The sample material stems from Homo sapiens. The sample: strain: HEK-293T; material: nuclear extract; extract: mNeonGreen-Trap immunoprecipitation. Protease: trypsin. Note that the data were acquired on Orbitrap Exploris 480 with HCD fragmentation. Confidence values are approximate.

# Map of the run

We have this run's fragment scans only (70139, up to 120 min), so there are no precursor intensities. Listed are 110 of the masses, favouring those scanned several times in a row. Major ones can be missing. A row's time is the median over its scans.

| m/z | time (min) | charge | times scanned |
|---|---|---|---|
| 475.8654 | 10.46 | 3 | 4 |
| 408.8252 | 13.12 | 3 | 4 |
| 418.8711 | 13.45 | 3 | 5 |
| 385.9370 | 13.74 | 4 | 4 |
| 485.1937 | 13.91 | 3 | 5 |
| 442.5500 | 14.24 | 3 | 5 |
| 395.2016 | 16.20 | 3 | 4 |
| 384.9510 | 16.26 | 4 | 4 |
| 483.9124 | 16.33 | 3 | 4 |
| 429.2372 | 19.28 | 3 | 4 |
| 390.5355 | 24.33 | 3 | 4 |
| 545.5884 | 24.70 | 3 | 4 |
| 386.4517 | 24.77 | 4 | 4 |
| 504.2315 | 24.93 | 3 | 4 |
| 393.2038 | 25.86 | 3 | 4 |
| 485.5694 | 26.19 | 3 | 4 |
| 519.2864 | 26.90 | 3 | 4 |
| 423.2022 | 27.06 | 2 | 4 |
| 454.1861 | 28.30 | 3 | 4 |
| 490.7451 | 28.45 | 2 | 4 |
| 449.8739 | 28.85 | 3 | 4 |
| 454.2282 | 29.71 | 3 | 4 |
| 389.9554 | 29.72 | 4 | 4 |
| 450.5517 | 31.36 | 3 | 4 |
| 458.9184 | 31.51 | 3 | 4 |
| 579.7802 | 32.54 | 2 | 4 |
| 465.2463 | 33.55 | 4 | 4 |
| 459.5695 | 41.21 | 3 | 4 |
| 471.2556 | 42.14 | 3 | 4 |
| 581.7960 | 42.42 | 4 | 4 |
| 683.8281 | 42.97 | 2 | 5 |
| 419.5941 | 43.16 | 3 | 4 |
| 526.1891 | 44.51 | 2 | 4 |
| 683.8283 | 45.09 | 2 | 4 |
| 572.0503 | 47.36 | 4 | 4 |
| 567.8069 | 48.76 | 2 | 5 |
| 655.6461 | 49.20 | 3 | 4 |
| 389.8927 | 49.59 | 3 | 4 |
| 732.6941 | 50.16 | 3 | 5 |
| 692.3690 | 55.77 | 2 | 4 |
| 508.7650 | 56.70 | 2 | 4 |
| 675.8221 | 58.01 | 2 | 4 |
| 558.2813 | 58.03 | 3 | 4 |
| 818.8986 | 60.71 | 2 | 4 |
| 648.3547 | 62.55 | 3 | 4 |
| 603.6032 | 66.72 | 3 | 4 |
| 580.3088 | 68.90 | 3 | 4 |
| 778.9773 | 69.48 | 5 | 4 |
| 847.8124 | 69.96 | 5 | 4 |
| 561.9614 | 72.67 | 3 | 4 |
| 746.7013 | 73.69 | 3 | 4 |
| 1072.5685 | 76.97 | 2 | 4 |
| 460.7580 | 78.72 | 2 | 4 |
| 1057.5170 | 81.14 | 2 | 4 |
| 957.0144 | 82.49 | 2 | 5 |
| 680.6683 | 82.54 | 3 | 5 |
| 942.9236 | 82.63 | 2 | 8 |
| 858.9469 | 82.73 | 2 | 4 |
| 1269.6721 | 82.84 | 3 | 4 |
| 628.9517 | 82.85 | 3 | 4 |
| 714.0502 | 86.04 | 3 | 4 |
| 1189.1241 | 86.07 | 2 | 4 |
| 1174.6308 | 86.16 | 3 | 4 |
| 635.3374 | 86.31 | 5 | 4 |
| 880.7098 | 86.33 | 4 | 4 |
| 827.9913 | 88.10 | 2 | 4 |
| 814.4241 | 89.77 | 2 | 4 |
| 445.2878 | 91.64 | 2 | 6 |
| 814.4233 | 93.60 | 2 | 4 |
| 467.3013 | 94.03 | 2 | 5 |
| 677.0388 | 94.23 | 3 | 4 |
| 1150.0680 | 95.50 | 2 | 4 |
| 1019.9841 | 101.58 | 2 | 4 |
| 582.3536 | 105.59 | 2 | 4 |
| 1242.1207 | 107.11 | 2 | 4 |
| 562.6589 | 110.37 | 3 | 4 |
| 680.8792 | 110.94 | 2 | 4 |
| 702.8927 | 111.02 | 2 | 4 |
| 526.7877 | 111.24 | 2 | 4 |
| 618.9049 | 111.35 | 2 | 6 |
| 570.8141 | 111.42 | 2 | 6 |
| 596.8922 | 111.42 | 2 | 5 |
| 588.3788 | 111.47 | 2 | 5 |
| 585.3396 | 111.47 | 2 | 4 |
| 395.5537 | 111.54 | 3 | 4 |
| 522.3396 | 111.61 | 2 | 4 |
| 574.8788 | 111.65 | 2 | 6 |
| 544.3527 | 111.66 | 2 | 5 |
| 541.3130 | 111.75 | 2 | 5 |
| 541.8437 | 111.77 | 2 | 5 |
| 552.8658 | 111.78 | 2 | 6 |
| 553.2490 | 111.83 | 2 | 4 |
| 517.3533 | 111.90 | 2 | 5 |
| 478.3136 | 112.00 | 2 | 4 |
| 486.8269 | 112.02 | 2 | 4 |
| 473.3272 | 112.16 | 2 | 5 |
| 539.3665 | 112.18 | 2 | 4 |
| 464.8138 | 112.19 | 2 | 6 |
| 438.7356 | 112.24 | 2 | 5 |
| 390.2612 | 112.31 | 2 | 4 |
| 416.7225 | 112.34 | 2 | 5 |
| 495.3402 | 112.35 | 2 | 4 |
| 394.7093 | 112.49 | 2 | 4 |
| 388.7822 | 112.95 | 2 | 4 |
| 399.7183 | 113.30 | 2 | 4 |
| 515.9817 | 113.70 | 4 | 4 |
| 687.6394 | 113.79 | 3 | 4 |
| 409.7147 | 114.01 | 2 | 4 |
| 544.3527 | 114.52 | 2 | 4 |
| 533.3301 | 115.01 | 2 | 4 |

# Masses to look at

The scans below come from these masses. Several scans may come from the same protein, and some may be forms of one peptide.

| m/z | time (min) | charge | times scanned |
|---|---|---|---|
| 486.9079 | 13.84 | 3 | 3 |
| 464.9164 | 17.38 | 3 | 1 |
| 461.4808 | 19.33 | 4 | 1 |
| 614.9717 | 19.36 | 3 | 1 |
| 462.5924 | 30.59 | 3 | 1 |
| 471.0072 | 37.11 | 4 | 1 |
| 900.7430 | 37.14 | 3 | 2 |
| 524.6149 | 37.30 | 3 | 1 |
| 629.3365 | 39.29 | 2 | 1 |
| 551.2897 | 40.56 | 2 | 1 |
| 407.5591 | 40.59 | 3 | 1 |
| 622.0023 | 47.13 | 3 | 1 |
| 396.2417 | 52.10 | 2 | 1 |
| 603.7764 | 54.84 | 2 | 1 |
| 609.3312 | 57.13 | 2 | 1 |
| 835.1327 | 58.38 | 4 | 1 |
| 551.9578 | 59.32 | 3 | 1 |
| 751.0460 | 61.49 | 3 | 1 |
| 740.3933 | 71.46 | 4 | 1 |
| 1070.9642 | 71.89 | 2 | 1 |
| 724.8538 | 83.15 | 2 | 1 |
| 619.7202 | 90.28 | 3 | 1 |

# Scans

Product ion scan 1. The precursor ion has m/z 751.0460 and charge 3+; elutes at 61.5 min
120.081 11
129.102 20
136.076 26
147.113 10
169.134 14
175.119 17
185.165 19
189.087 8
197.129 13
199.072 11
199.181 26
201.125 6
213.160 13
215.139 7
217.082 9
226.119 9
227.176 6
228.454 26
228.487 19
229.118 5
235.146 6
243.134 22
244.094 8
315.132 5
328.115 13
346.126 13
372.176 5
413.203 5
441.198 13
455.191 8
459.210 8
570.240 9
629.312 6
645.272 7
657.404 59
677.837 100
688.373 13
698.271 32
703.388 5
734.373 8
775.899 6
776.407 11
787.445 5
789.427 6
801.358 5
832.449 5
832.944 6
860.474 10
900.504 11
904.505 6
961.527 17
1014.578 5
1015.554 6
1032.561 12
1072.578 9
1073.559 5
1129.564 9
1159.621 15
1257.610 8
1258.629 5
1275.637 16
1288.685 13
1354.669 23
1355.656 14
What each peak is:
- 175.119: y1+
- 657.404: y6+
- 1129.564: y12+
- 1257.610: y14+
- 629.312: y14++
- 1354.669: y15+
- 677.837: y15++
- 775.899: y17++
- 832.449: y18++
- 217.082: b2+
- 346.126: b3+
- 459.210: b4+
- 199.072: b2-H2O+
- 328.115: b3-H2O+
- 441.198: b4-H2O+
- 570.240: b5-H2O+
- 189.087: a2+
- 226.119: internal PGA
- 244.094: internal DGA
- 372.176: internal ELE
- 455.191: internal PGAGGD
- 832.944: y18++ isotope
Sequence: ESELELPVPGAGGDGADPGLSKR (confident)
From: Isoform 6 of RNA binding protein fox-1 homolog 2 (RBFOX2, O43251-6)

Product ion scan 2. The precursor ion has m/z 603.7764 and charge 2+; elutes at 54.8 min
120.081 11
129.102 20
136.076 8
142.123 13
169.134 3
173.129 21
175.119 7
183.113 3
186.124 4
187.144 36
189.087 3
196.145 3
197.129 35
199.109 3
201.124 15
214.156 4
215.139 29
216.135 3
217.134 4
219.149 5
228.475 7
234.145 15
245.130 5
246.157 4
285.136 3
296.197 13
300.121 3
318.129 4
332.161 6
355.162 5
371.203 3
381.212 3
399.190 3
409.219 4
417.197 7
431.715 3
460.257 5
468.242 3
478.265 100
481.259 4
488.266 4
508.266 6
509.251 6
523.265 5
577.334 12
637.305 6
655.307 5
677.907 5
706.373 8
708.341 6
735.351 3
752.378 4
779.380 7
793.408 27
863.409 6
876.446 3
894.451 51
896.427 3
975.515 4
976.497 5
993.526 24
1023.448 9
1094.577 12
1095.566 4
What each peak is: none made
Sequence: unassigned
Several fragments fit a peptide of similar m/z: ITVTSEVPFSK (2+), giving b2+ 215.139, y2+ 234.145, y3+ 381.212, y4+ 478.265, y5+ 577.334, y6+ 706.373, y7+ 793.408, y8+ 894.451, y9+ 993.526, y10+ 1094.577

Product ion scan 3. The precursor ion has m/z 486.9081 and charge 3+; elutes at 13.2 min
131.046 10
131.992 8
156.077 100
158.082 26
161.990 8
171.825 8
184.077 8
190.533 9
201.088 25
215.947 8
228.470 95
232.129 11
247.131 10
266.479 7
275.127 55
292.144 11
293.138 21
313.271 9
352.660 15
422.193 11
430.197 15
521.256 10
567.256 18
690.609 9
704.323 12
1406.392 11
What each peak is: none made
Sequence: no peptide assigned

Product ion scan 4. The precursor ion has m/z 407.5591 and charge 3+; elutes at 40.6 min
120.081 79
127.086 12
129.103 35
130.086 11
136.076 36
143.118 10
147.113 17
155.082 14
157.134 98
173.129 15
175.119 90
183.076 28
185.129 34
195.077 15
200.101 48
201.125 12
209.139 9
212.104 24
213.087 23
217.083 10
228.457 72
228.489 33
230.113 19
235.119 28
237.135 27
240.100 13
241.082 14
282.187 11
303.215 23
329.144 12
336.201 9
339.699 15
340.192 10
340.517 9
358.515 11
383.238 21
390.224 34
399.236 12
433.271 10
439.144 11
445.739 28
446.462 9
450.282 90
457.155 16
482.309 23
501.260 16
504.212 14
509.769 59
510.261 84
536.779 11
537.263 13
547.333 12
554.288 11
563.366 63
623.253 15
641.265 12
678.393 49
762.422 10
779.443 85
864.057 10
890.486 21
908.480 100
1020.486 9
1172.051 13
What each peak is: none made
Sequence: no confident match

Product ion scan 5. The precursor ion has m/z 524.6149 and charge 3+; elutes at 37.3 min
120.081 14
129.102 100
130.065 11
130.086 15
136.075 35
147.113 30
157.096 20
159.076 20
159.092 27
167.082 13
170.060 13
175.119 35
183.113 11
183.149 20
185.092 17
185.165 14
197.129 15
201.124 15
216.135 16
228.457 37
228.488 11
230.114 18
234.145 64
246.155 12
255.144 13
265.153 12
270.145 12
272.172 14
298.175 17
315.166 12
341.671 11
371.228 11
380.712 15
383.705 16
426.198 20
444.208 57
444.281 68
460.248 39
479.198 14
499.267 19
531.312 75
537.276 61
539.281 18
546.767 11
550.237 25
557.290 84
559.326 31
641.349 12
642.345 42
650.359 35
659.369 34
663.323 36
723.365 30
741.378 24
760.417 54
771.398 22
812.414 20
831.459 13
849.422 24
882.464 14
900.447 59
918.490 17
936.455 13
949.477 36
What each peak is:
- 147.113: y1+
- 234.145: y2+
- 444.281: y4+
- 531.312: y5+
- 659.369: y6+
- 760.417: y7+
- 380.712: y7++
- 831.459: y8+
- 918.490: y9+
- 315.166: b3+
- 444.208: b4+
- 557.290: b5+
- 741.378: b7+
- 812.414: b8+
- 129.102: y1-H2O+
- 130.086: y1-NH3+
- 216.135: y2-H2O+
- 642.345: y6-NH3+
- 499.267: y10-H2O++
- 426.198: b4-H2O+
- 539.281: b5-H2O+
- 270.145: b5-H2O++
- 723.365: b7-H2O+
- 159.076: a2+
- 157.096: internal PS-CO
- 167.082: internal PS-H2O
- 185.092: internal PS
- 230.114: internal TQ
- 298.175: internal IPS
- 371.228: internal KEI
Sequence: DAKEIPSATQSPISK (confident)
From: Myb-binding protein 1A (MYBBP1A, Q9BQG0)
Another precursor seems to contribute: ISSVLAGGSCR (2+), giving y1+ 175.119, b2+ 201.124, y6+ 550.237, y7+ 663.323, y9+ 849.422, y10+ 936.455

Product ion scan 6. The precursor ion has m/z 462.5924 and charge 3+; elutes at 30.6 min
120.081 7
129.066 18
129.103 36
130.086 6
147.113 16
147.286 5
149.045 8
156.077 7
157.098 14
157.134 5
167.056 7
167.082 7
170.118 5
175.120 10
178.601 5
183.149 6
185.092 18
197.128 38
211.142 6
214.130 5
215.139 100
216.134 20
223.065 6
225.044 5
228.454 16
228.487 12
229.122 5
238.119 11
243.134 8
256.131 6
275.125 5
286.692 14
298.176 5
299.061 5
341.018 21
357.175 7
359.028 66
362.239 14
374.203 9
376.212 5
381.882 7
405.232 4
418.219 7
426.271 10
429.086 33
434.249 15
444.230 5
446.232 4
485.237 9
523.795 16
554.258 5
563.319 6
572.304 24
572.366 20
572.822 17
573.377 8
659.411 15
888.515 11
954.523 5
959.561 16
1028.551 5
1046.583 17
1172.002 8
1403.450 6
What each peak is:
- 147.113: y1+
- 362.239: y3+
- 286.692: y5++
- 659.411: y6+
- 888.515: y8+
- 959.561: y9+
- 1046.583: y10+
- 523.795: y10++
- 381.882: y11+++
- 243.134: b2+
- 129.103: y1-H2O+
- 130.086: y1-NH3+
- 563.319: y11-H2O++
- 215.139: a2+
- 238.119: internal PSA-H2O
- 256.131: internal PSA
- 298.176: internal IPS
- 357.175: internal PSAT
- 426.271: internal PISK
- 485.237: internal PSATQ
Sequence: EIPSATQSPISKK (confident)
From: Myb-binding protein 1A (MYBBP1A, Q9BQG0)

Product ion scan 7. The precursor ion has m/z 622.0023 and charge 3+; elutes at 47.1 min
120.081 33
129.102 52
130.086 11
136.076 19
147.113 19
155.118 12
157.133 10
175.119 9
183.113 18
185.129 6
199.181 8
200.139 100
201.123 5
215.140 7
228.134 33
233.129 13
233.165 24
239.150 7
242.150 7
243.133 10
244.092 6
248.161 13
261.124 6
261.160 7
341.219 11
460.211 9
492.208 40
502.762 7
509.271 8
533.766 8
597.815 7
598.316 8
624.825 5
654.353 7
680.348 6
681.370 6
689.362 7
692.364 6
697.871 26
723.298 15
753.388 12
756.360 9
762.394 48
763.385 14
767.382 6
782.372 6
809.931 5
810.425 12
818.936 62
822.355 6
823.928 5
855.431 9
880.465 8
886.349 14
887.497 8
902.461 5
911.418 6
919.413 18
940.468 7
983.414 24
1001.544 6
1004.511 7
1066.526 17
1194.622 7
What each peak is:
- 147.113: y1+
- 248.161: y2+
- 509.271: y4+
- 1066.526: y9+
- 533.766: y9++
- 1194.622: y10+
- 597.815: y10++
- 654.353: y11++
- 697.871: y12++
- 762.394: y13++
- 818.936: y14++
- 228.134: b2+
- 341.219: b3+
- 129.102: y1-H2O+
- 130.086: y1-NH3+
- 689.362: y12-NH3++
- 753.388: y13-H2O++
- 809.931: y14-H2O++
- 810.425: y14-NH3++
- 200.139: a2+
- 183.113: internal SL-H2O
- 201.123: internal SL
- 215.140: internal LE-CO
- 243.133: internal LE
- 244.092: internal EN
- 492.208: internal TENF
- 120.081: imm(F)
- 598.316: y10++ isotope
Sequence: NLLESLKGNRTENFTK (confident)
From: Poly(A) RNA polymerase, mitochondrial (MTPAP, Q9NVV4)

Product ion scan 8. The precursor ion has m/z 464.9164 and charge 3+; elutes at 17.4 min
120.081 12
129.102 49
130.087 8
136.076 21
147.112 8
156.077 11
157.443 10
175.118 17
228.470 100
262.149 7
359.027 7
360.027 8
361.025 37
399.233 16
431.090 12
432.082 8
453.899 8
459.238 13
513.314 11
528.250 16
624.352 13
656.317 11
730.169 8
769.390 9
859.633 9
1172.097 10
What each peak is:
- 175.118: y1+
- 262.149: y2+
- 528.250: y4+
- 656.317: y5+
- 769.390: y6+
- 399.233: b3+
- 459.238: precursor-NH3+++
Sequence: RLEPQLQHESR (confident)
From: Alpha-(1,3)-fucosyltransferase 4 (FUT4, P22083)

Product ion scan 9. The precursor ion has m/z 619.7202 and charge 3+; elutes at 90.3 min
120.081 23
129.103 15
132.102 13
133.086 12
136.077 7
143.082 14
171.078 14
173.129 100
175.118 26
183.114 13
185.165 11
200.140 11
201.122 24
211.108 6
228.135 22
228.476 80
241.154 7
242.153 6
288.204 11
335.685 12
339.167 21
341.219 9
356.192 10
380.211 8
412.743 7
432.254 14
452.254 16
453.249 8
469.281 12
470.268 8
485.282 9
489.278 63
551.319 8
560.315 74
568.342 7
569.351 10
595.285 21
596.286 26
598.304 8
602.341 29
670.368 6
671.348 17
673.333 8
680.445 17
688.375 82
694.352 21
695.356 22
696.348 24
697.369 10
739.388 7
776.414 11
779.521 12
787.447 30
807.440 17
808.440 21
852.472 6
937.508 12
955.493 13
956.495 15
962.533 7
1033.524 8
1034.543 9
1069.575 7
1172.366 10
What each peak is:
- 680.445: y6+
- 779.521: y7+
- 143.082: b2+
- 739.388: b7+
- 852.472: b8+
- 129.103: y1-H2O+
- 120.081: imm(F)
Sequence: AAAFQHLLLLVGIHLLK (tentative)
From: Myb-binding protein 1A (MYBBP1A, Q9BQG0), if the peptide is right

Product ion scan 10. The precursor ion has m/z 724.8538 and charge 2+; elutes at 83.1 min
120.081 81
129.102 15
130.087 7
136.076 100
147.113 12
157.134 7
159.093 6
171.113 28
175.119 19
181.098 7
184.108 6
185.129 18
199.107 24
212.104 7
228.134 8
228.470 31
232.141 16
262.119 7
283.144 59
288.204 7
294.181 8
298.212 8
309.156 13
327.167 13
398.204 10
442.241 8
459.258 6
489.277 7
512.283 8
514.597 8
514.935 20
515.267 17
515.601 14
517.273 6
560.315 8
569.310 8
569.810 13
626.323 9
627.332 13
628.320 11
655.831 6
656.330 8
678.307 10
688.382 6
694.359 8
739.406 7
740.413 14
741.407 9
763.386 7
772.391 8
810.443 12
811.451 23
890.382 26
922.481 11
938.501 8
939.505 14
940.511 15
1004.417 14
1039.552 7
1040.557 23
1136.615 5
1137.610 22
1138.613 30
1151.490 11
What each peak is:
- 175.119: y1+
- 678.307: y5+
- 890.382: y7+
- 1004.417: y8+
- 1151.490: y9+
- 185.129: b2+
- 298.212: b3+
- 157.134: a2+
- 120.081: imm(F)
- 159.093: imm(W)
Sequence: LALFNPDVCWDR (confident)
From: Cytochrome c oxidase subunit NDUFA4 (NDUFA4, O00483)

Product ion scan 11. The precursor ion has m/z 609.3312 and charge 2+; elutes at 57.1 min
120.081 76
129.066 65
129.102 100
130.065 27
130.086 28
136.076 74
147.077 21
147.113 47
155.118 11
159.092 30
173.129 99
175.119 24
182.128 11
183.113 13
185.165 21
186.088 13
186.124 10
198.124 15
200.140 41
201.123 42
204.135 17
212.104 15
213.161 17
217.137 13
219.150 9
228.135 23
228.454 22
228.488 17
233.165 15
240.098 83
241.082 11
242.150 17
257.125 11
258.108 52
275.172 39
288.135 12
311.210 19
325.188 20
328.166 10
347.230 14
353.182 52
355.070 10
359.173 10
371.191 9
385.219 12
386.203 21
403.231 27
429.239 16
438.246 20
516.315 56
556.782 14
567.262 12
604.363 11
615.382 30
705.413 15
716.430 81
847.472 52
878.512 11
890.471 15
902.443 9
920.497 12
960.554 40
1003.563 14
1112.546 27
What each peak is:
- 147.113: y1+
- 204.135: y2+
- 275.172: y3+
- 403.231: y4+
- 516.315: y5+
- 615.382: y6+
- 716.430: y7+
- 847.472: y8+
- 960.554: y9+
- 258.108: b2+
- 371.191: b3+
- 129.102: y1-H2O+
- 130.086: y1-NH3+
- 186.124: y2-H2O+
- 385.219: y4-H2O+
- 386.203: y4-NH3+
- 240.098: b2-H2O+
- 241.082: b2-NH3+
- 353.182: b3-H2O+
- 257.125: internal QAG
Sequence: EQLMTVLQAGK (confident)
From: Myb-binding protein 1A (MYBBP1A, Q9BQG0)

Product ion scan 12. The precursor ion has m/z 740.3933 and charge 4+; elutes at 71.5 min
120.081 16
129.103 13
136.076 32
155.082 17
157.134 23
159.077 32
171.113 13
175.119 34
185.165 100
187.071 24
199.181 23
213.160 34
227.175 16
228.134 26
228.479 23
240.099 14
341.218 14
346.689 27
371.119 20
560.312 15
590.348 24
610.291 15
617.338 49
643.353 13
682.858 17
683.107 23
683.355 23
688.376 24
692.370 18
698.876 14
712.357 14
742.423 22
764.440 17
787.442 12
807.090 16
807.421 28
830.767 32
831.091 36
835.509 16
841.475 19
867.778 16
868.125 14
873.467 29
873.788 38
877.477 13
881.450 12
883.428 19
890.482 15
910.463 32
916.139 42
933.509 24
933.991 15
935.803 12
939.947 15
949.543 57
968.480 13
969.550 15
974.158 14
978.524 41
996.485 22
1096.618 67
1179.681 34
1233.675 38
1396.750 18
What each peak is:
- 175.119: y1+
- 835.509: y7+
- 949.543: y8+
- 1096.618: y9+
- 1233.675: y10+
- 617.338: y10++
- 1396.750: y11+
- 698.876: y11++
- 933.509: y16++
- 807.090: y21+++
- 830.767: y22+++
- 873.467: y23+++
- 916.139: y24+++
- 213.160: b2+
- 341.218: b3+
- 185.165: a2+
- 159.077: internal AS
- 199.181: internal LL-CO
- 227.175: internal LL
- 228.134: internal VQ
- 683.355: internal PTALYH
- 120.081: imm(F)
- 136.076: imm(Y)
- 807.421: y21+++ isotope
Sequence: LVQQAGRQPDSPTALYHFNASLYLLR (fairly confident)
From: Myb-binding protein 1A (MYBBP1A, Q9BQG0)

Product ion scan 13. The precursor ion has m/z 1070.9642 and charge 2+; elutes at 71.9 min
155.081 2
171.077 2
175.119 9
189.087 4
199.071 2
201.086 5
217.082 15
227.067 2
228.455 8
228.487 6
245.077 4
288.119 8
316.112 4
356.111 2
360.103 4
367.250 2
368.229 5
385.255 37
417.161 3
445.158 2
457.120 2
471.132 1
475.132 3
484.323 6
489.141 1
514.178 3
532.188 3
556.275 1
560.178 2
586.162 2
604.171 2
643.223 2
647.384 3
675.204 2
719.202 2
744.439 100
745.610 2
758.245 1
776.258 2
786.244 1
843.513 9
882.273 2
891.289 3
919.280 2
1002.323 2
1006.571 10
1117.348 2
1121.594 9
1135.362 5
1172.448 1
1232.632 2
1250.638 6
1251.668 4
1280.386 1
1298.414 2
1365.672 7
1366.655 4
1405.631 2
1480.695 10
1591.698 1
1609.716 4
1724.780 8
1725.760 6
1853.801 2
What each peak is:
- 175.119: y1+
- 385.255: y3+
- 484.323: y4+
- 647.384: y5+
- 744.439: y6+
- 843.513: y7+
- 1006.571: y8+
- 1121.594: y9+
- 1250.638: y10+
- 1365.672: y11+
- 1480.695: y12+
- 1724.780: y14+
- 1853.801: y15+
- 217.082: b2+
- 288.119: b3+
- 417.161: b4+
- 532.188: b5+
- 776.258: b7+
- 891.289: b8+
- 1135.362: b10+
- 1298.414: b11+
- 368.229: y3-NH3+
- 1232.632: y10-H2O+
- 199.071: b2-H2O+
- 514.178: b5-H2O+
- 643.223: b6-H2O+
- 758.245: b7-H2O+
- 1002.323: b9-H2O+
- 1117.348: b10-H2O+
- 189.087: a2+
- 201.086: internal EA
- 227.067: internal ED-H2O
- 245.077: internal ED
- 316.112: internal AED
- 360.103: internal DED
- 445.158: internal EAED
- 475.132: internal DEDD
Sequence: SEAEDEDDEDYVPYVPLR (confident)
From: Probable ATP-dependent RNA helicase DDX41 (DDX41, Q9UJV9)

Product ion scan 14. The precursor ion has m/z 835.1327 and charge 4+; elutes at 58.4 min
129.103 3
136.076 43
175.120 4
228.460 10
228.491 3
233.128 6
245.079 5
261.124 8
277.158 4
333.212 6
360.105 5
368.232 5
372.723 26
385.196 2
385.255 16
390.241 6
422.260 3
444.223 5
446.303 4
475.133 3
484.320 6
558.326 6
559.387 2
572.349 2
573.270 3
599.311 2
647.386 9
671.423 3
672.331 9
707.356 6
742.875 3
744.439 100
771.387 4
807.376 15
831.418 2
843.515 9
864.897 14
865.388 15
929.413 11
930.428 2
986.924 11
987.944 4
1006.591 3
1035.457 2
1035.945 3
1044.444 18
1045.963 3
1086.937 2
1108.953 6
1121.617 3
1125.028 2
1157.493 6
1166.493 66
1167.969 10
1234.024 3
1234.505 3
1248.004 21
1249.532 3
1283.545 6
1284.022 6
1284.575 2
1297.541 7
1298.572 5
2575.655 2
Against scan 13, this peptide measures about 1196.59 Da heavier. Shared peaks include scan 13's y1+, y3+, y4+, y5+, y6+, y7+, y8+ and y9+.
What each peak is:
- 175.120: y1+
- 385.255: y3+
- 484.320: y4+
- 647.386: y5+
- 744.439: y6+
- 372.723: y6++
- 843.515: y7+
- 422.260: y7++
- 1006.591: y8+
- 1121.617: y9+
- 1249.532: y22++
- 444.223: b4+
- 573.270: b5+
- 672.331: b6+
- 385.196: b7++
- 599.311: b12++
- 807.376: b16++
- 864.897: b17++
- 929.413: b18++
- 986.924: b19++
- 1044.444: b20++
- 1108.953: b21++
- 1166.493: b22++
- 1248.004: b23++
- 1297.541: b24++
- 368.232: y3-NH3+
- 1035.945: b20-NH3++
- 1157.493: b22-H2O++
- 233.128: internal PY-CO
- 245.079: internal DE
- 261.124: internal PY
- 360.105: internal DED
- 475.133: internal DEDD
- 136.076: imm(Y)
Sequence: ARTDEVPAGGSRSEAEDEDDEDYVPYVPLR (confident)
From: Probable ATP-dependent RNA helicase DDX41 (DDX41, Q9UJV9)

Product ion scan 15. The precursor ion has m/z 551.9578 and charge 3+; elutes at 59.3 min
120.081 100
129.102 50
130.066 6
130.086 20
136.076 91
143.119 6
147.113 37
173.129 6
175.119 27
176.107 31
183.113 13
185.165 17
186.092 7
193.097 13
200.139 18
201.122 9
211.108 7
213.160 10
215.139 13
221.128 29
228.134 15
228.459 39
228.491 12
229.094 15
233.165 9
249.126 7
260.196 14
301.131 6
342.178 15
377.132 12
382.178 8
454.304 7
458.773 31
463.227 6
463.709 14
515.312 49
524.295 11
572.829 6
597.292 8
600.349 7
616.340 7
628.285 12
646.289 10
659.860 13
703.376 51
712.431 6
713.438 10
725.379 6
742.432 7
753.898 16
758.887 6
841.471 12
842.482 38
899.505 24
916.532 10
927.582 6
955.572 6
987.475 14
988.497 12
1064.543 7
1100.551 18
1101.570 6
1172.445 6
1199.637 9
What each peak is:
- 175.119: y1+
- 916.532: y7+
- 458.773: y7++
- 515.312: y8++
- 572.829: y9++
- 616.340: y10++
- 659.860: y11++
- 703.376: y12++
- 753.898: y13++
- 249.126: b2+
- 899.505: y7-NH3+
- 221.128: a2+
- 377.132: internal SSSD
- 120.081: imm(F)
Sequence: FTSSSDIPVEFIRR (confident)
From: Protein C3orf33 (C3orf33, Q6P1S2)
Another precursor seems to contribute: LNNLVLFDKATYDK (3+), giving y1+ 147.113, b2+ 228.134, b3+ 342.178, y5+ 597.292, y6+ 725.379, y8+ 987.475, y10+ 1199.637

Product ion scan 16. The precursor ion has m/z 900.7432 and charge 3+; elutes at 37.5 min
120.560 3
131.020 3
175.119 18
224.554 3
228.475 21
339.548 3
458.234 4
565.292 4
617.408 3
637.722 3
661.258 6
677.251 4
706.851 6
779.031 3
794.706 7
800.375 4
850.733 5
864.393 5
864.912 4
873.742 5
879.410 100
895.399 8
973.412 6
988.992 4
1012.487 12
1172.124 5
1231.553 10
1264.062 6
What each peak is:
- 175.119: y1+
- 458.234: y4+
- 565.292: y11++
- 706.851: y14++
- 864.393: y17++
- 1012.487: y20++
- 677.251: b5+
- 973.412: b8+
- 879.410: precursor-CH4SO+++
Sequence: [Acetyl]-M[Oxidation]ESRDPAQPMSPGEATQSGARPADR (fairly confident)
From: Myb-binding protein 1A (MYBBP1A, Q9BQG0)

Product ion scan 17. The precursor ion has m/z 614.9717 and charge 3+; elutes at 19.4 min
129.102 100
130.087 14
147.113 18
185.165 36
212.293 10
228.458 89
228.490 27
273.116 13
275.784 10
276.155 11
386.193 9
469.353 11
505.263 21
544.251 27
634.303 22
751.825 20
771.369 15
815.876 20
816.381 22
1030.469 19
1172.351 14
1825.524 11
What each peak is:
- 147.113: y1+
- 276.155: y2+
- 505.263: y4+
- 634.303: y5+
- 771.369: y6+
- 386.193: y6++
- 1030.469: y9+
- 751.825: y14++
- 815.876: y15++
- 544.251: y15+++
- 129.102: y1-H2O+
- 130.087: y1-NH3+
- 185.165: a2+
- 816.381: y15++ isotope
Sequence: VLKGNTAEGCVHETQEK (confident)
From: Myb-binding protein 1A (MYBBP1A, Q9BQG0)

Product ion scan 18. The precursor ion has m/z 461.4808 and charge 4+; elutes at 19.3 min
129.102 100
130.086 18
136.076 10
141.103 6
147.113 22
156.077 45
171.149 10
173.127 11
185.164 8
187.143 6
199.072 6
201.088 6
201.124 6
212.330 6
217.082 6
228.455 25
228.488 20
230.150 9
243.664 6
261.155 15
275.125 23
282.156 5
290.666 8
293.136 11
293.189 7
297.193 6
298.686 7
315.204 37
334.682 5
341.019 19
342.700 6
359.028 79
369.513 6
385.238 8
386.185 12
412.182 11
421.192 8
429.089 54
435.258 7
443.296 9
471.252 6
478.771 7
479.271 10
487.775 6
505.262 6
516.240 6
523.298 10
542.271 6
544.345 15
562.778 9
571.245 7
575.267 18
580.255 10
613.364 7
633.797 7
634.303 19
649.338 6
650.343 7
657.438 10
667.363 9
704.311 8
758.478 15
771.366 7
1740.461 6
Same neutral mass as scan 17, in a different charge state and at about the same time. Shared peaks include scan 17's y1+, y4+, y5+, y6+ and y6++.
What each peak is:
- 147.113: y1+
- 505.262: y4+
- 634.303: y5+
- 771.366: y6+
- 386.185: y6++
- 580.255: y10++
- 613.364: b6+
- 129.102: y1-H2O+
- 130.086: y1-NH3+
- 571.245: y10-H2O++
- 185.164: a2+
Sequence: VLKGNTAEGCVHETQEK (fairly confident)
From: Myb-binding protein 1A (MYBBP1A, Q9BQG0)

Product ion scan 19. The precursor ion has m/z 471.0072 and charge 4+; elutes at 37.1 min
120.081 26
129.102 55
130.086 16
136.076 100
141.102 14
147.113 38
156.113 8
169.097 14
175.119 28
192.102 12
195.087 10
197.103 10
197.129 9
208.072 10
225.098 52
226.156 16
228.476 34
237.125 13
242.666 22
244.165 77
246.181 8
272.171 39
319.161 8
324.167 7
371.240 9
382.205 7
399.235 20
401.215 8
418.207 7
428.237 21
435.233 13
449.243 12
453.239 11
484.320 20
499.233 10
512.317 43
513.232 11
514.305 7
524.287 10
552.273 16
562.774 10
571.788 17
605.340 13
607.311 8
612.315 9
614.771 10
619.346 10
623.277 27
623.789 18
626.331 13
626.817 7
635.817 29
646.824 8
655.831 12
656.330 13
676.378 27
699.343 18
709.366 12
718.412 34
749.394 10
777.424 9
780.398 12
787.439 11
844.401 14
What each peak is:
- 147.113: y1+
- 246.181: y2+
- 571.788: y9++
- 607.311: y10++
- 635.817: y11++
- 399.235: b3+
- 512.317: b4+
- 129.102: y1-H2O+
- 130.086: y1-NH3+
- 626.817: y11-H2O++
- 382.205: b3-NH3+
- 371.240: a3+
- 484.320: a4+
Sequence: LREIVGASTNWRDHVK (fairly confident)
From: Acyl-coenzyme A thioesterase 9, mitochondrial (ACOT9, Q9Y305)

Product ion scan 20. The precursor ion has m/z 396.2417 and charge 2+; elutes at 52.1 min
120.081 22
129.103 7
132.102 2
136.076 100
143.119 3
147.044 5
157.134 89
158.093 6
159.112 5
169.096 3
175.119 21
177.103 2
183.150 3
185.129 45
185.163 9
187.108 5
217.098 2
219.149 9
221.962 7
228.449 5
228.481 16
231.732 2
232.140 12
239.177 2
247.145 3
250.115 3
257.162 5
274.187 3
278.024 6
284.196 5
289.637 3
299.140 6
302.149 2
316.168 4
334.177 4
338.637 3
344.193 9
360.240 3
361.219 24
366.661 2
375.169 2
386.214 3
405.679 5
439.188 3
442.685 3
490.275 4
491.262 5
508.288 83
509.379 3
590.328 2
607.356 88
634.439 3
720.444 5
What each peak is:
- 175.119: y1+
- 274.187: y2+
- 361.219: y3+
- 508.288: y4+
- 607.356: y5+
- 720.444: y6+
- 185.129: b2+
- 284.196: b3+
- 158.093: y1-NH3+
- 257.162: y2-NH3+
- 344.193: y3-NH3+
- 490.275: y4-H2O+
- 491.262: y4-NH3+
- 590.328: y5-NH3+
- 157.134: a2+
- 159.112: internal SV-CO
- 169.096: internal SV-H2O
- 187.108: internal SV
- 219.149: internal VF-CO
- 247.145: internal VF
- 316.168: internal VFS-H2O
- 334.177: internal VFS
- 120.081: imm(F)
Sequence: ALVFSVR (confident)
From: Poly(A) RNA polymerase, mitochondrial (MTPAP, Q9NVV4)

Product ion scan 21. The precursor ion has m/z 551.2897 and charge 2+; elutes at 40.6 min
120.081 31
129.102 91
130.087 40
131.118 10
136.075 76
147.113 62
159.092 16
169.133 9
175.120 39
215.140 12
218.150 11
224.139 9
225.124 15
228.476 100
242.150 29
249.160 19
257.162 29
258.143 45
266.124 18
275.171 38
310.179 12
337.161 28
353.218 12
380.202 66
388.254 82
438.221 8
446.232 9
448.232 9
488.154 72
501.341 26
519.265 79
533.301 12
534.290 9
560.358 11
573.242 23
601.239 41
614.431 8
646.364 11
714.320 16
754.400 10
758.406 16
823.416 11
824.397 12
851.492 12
What each peak is:
- 147.113: y1+
- 275.171: y2+
- 388.254: y3+
- 501.341: y4+
- 266.124: b2+
- 337.161: b3+
- 488.154: b4+
- 601.239: b5+
- 714.320: b6+
- 129.102: y1-H2O+
- 130.087: y1-NH3+
- 257.162: y2-H2O+
- 258.143: y2-NH3+
- 573.242: a5+
Sequence: HQAC[Trioxidation]LLLQK (fairly confident)
From: Myb-binding protein 1A (MYBBP1A, Q9BQG0)

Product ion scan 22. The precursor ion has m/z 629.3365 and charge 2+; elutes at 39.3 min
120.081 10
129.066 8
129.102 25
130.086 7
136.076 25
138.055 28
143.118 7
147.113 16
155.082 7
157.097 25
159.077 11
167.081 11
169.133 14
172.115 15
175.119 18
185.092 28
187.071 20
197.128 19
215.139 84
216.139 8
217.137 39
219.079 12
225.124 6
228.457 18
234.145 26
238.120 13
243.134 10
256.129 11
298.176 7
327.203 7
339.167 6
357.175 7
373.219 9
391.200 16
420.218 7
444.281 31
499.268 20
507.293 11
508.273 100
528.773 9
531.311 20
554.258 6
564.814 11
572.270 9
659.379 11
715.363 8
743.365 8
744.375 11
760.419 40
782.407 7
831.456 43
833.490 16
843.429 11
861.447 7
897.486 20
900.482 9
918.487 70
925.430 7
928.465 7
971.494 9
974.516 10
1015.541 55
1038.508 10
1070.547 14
Against scan 6, the neutral mass is about 128.10 Da lighter. The peaks in common include scan 6's b2+ and y1+. Moved by the same mass: scan 6's y3+ to 234.145 (y2+ here), y6+ to 531.311 (y5+ here), y8+ to 760.419 (y7+ here), y9+ to 831.456 (y8+ here), y10+ to 918.487 (y9+ here).
What each peak is:
- 147.113: y1+
- 234.145: y2+
- 444.281: y4+
- 531.311: y5+
- 760.419: y7+
- 831.456: y8+
- 918.487: y9+
- 1015.541: y10+
- 508.273: y10++
- 564.814: y11++
- 243.134: b2+
- 129.102: y1-H2O+
- 130.086: y1-NH3+
- 900.482: y9-H2O+
- 499.268: y10-H2O++
- 225.124: b2-H2O+
- 215.139: a2+
- 157.097: internal PS-CO
- 159.077: internal SA
- 167.081: internal PS-H2O
- 185.092: internal PS
- 238.120: internal PSA-H2O
- 256.129: internal PSA
- 298.176: internal IPS
- 357.175: internal PSAT
- 572.270: internal PSATQS
Sequence: EIPSATQSPISK (confident)
From: Myb-binding protein 1A (MYBBP1A, Q9BQG0)

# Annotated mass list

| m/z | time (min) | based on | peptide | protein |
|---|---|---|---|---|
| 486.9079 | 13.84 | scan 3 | no label | - |
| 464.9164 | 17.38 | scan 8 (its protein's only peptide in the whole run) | RLEPQLQHESR | FUT4 (rests on one peptide) |
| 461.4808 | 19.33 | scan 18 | VLKGNTAEGCVHETQEK | MYBBP1A |
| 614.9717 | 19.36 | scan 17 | VLKGNTAEGCVHETQEK | MYBBP1A |
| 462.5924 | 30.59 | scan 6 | EIPSATQSPISKK | MYBBP1A |
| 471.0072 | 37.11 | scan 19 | LREIVGASTNWRDHVK | ACOT9 |
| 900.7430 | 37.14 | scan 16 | [Acetyl]-M[Oxidation]ESRDPAQPMSPGEATQSGARPADR | MYBBP1A |
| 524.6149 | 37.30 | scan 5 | DAKEIPSATQSPISK | MYBBP1A |
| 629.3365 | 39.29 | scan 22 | EIPSATQSPISK | MYBBP1A |
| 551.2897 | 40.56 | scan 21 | HQAC[Trioxidation]LLLQK | MYBBP1A |
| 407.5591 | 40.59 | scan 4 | no label | - |
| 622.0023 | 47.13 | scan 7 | NLLESLKGNRTENFTK | MTPAP |
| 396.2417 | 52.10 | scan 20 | ALVFSVR | MTPAP |
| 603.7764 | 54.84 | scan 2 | no label | - |
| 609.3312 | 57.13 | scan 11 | EQLMTVLQAGK | MYBBP1A |
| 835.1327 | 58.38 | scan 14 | ARTDEVPAGGSRSEAEDEDDEDYVPYVPLR | DDX41 |
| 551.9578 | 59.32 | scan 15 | FTSSSDIPVEFIRR | C3orf33 |
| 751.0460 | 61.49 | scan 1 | ESELELPVPGAGGDGADPGLSKR | RBFOX2 |
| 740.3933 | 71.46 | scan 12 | LVQQAGRQPDSPTALYHFNASLYLLR | MYBBP1A |
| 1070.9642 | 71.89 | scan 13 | SEAEDEDDEDYVPYVPLR | DDX41 |
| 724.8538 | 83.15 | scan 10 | LALFNPDVCWDR | NDUFA4 |
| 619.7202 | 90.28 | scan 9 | AAAFQHLLLLVGIHLLK (uncertain) | MYBBP1A, if the peptide is right |

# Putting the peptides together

- Scans 5, 6, 11, 12, 16, 17, 18, 21 and 22: 8 peptides of Myb-binding protein 1A (MYBBP1A, Q9BQG0). These scans cover residues 1-25, 758-768, 907-949, 1028-1036 and 1153-1168 of its 1328 residues. Scan 9 may belong here too.
- Scans 7 and 20: 2 peptides of Poly(A) RNA polymerase, mitochondrial (MTPAP, Q9NVV4). These scans cover residues 352-358 and 556-571 of its 582 residues.
- Scans 13 and 14: 2 peptides of Probable ATP-dependent RNA helicase DDX41 (DDX41, Q9UJV9). These scans cover residues 11-40 of its 622 residues.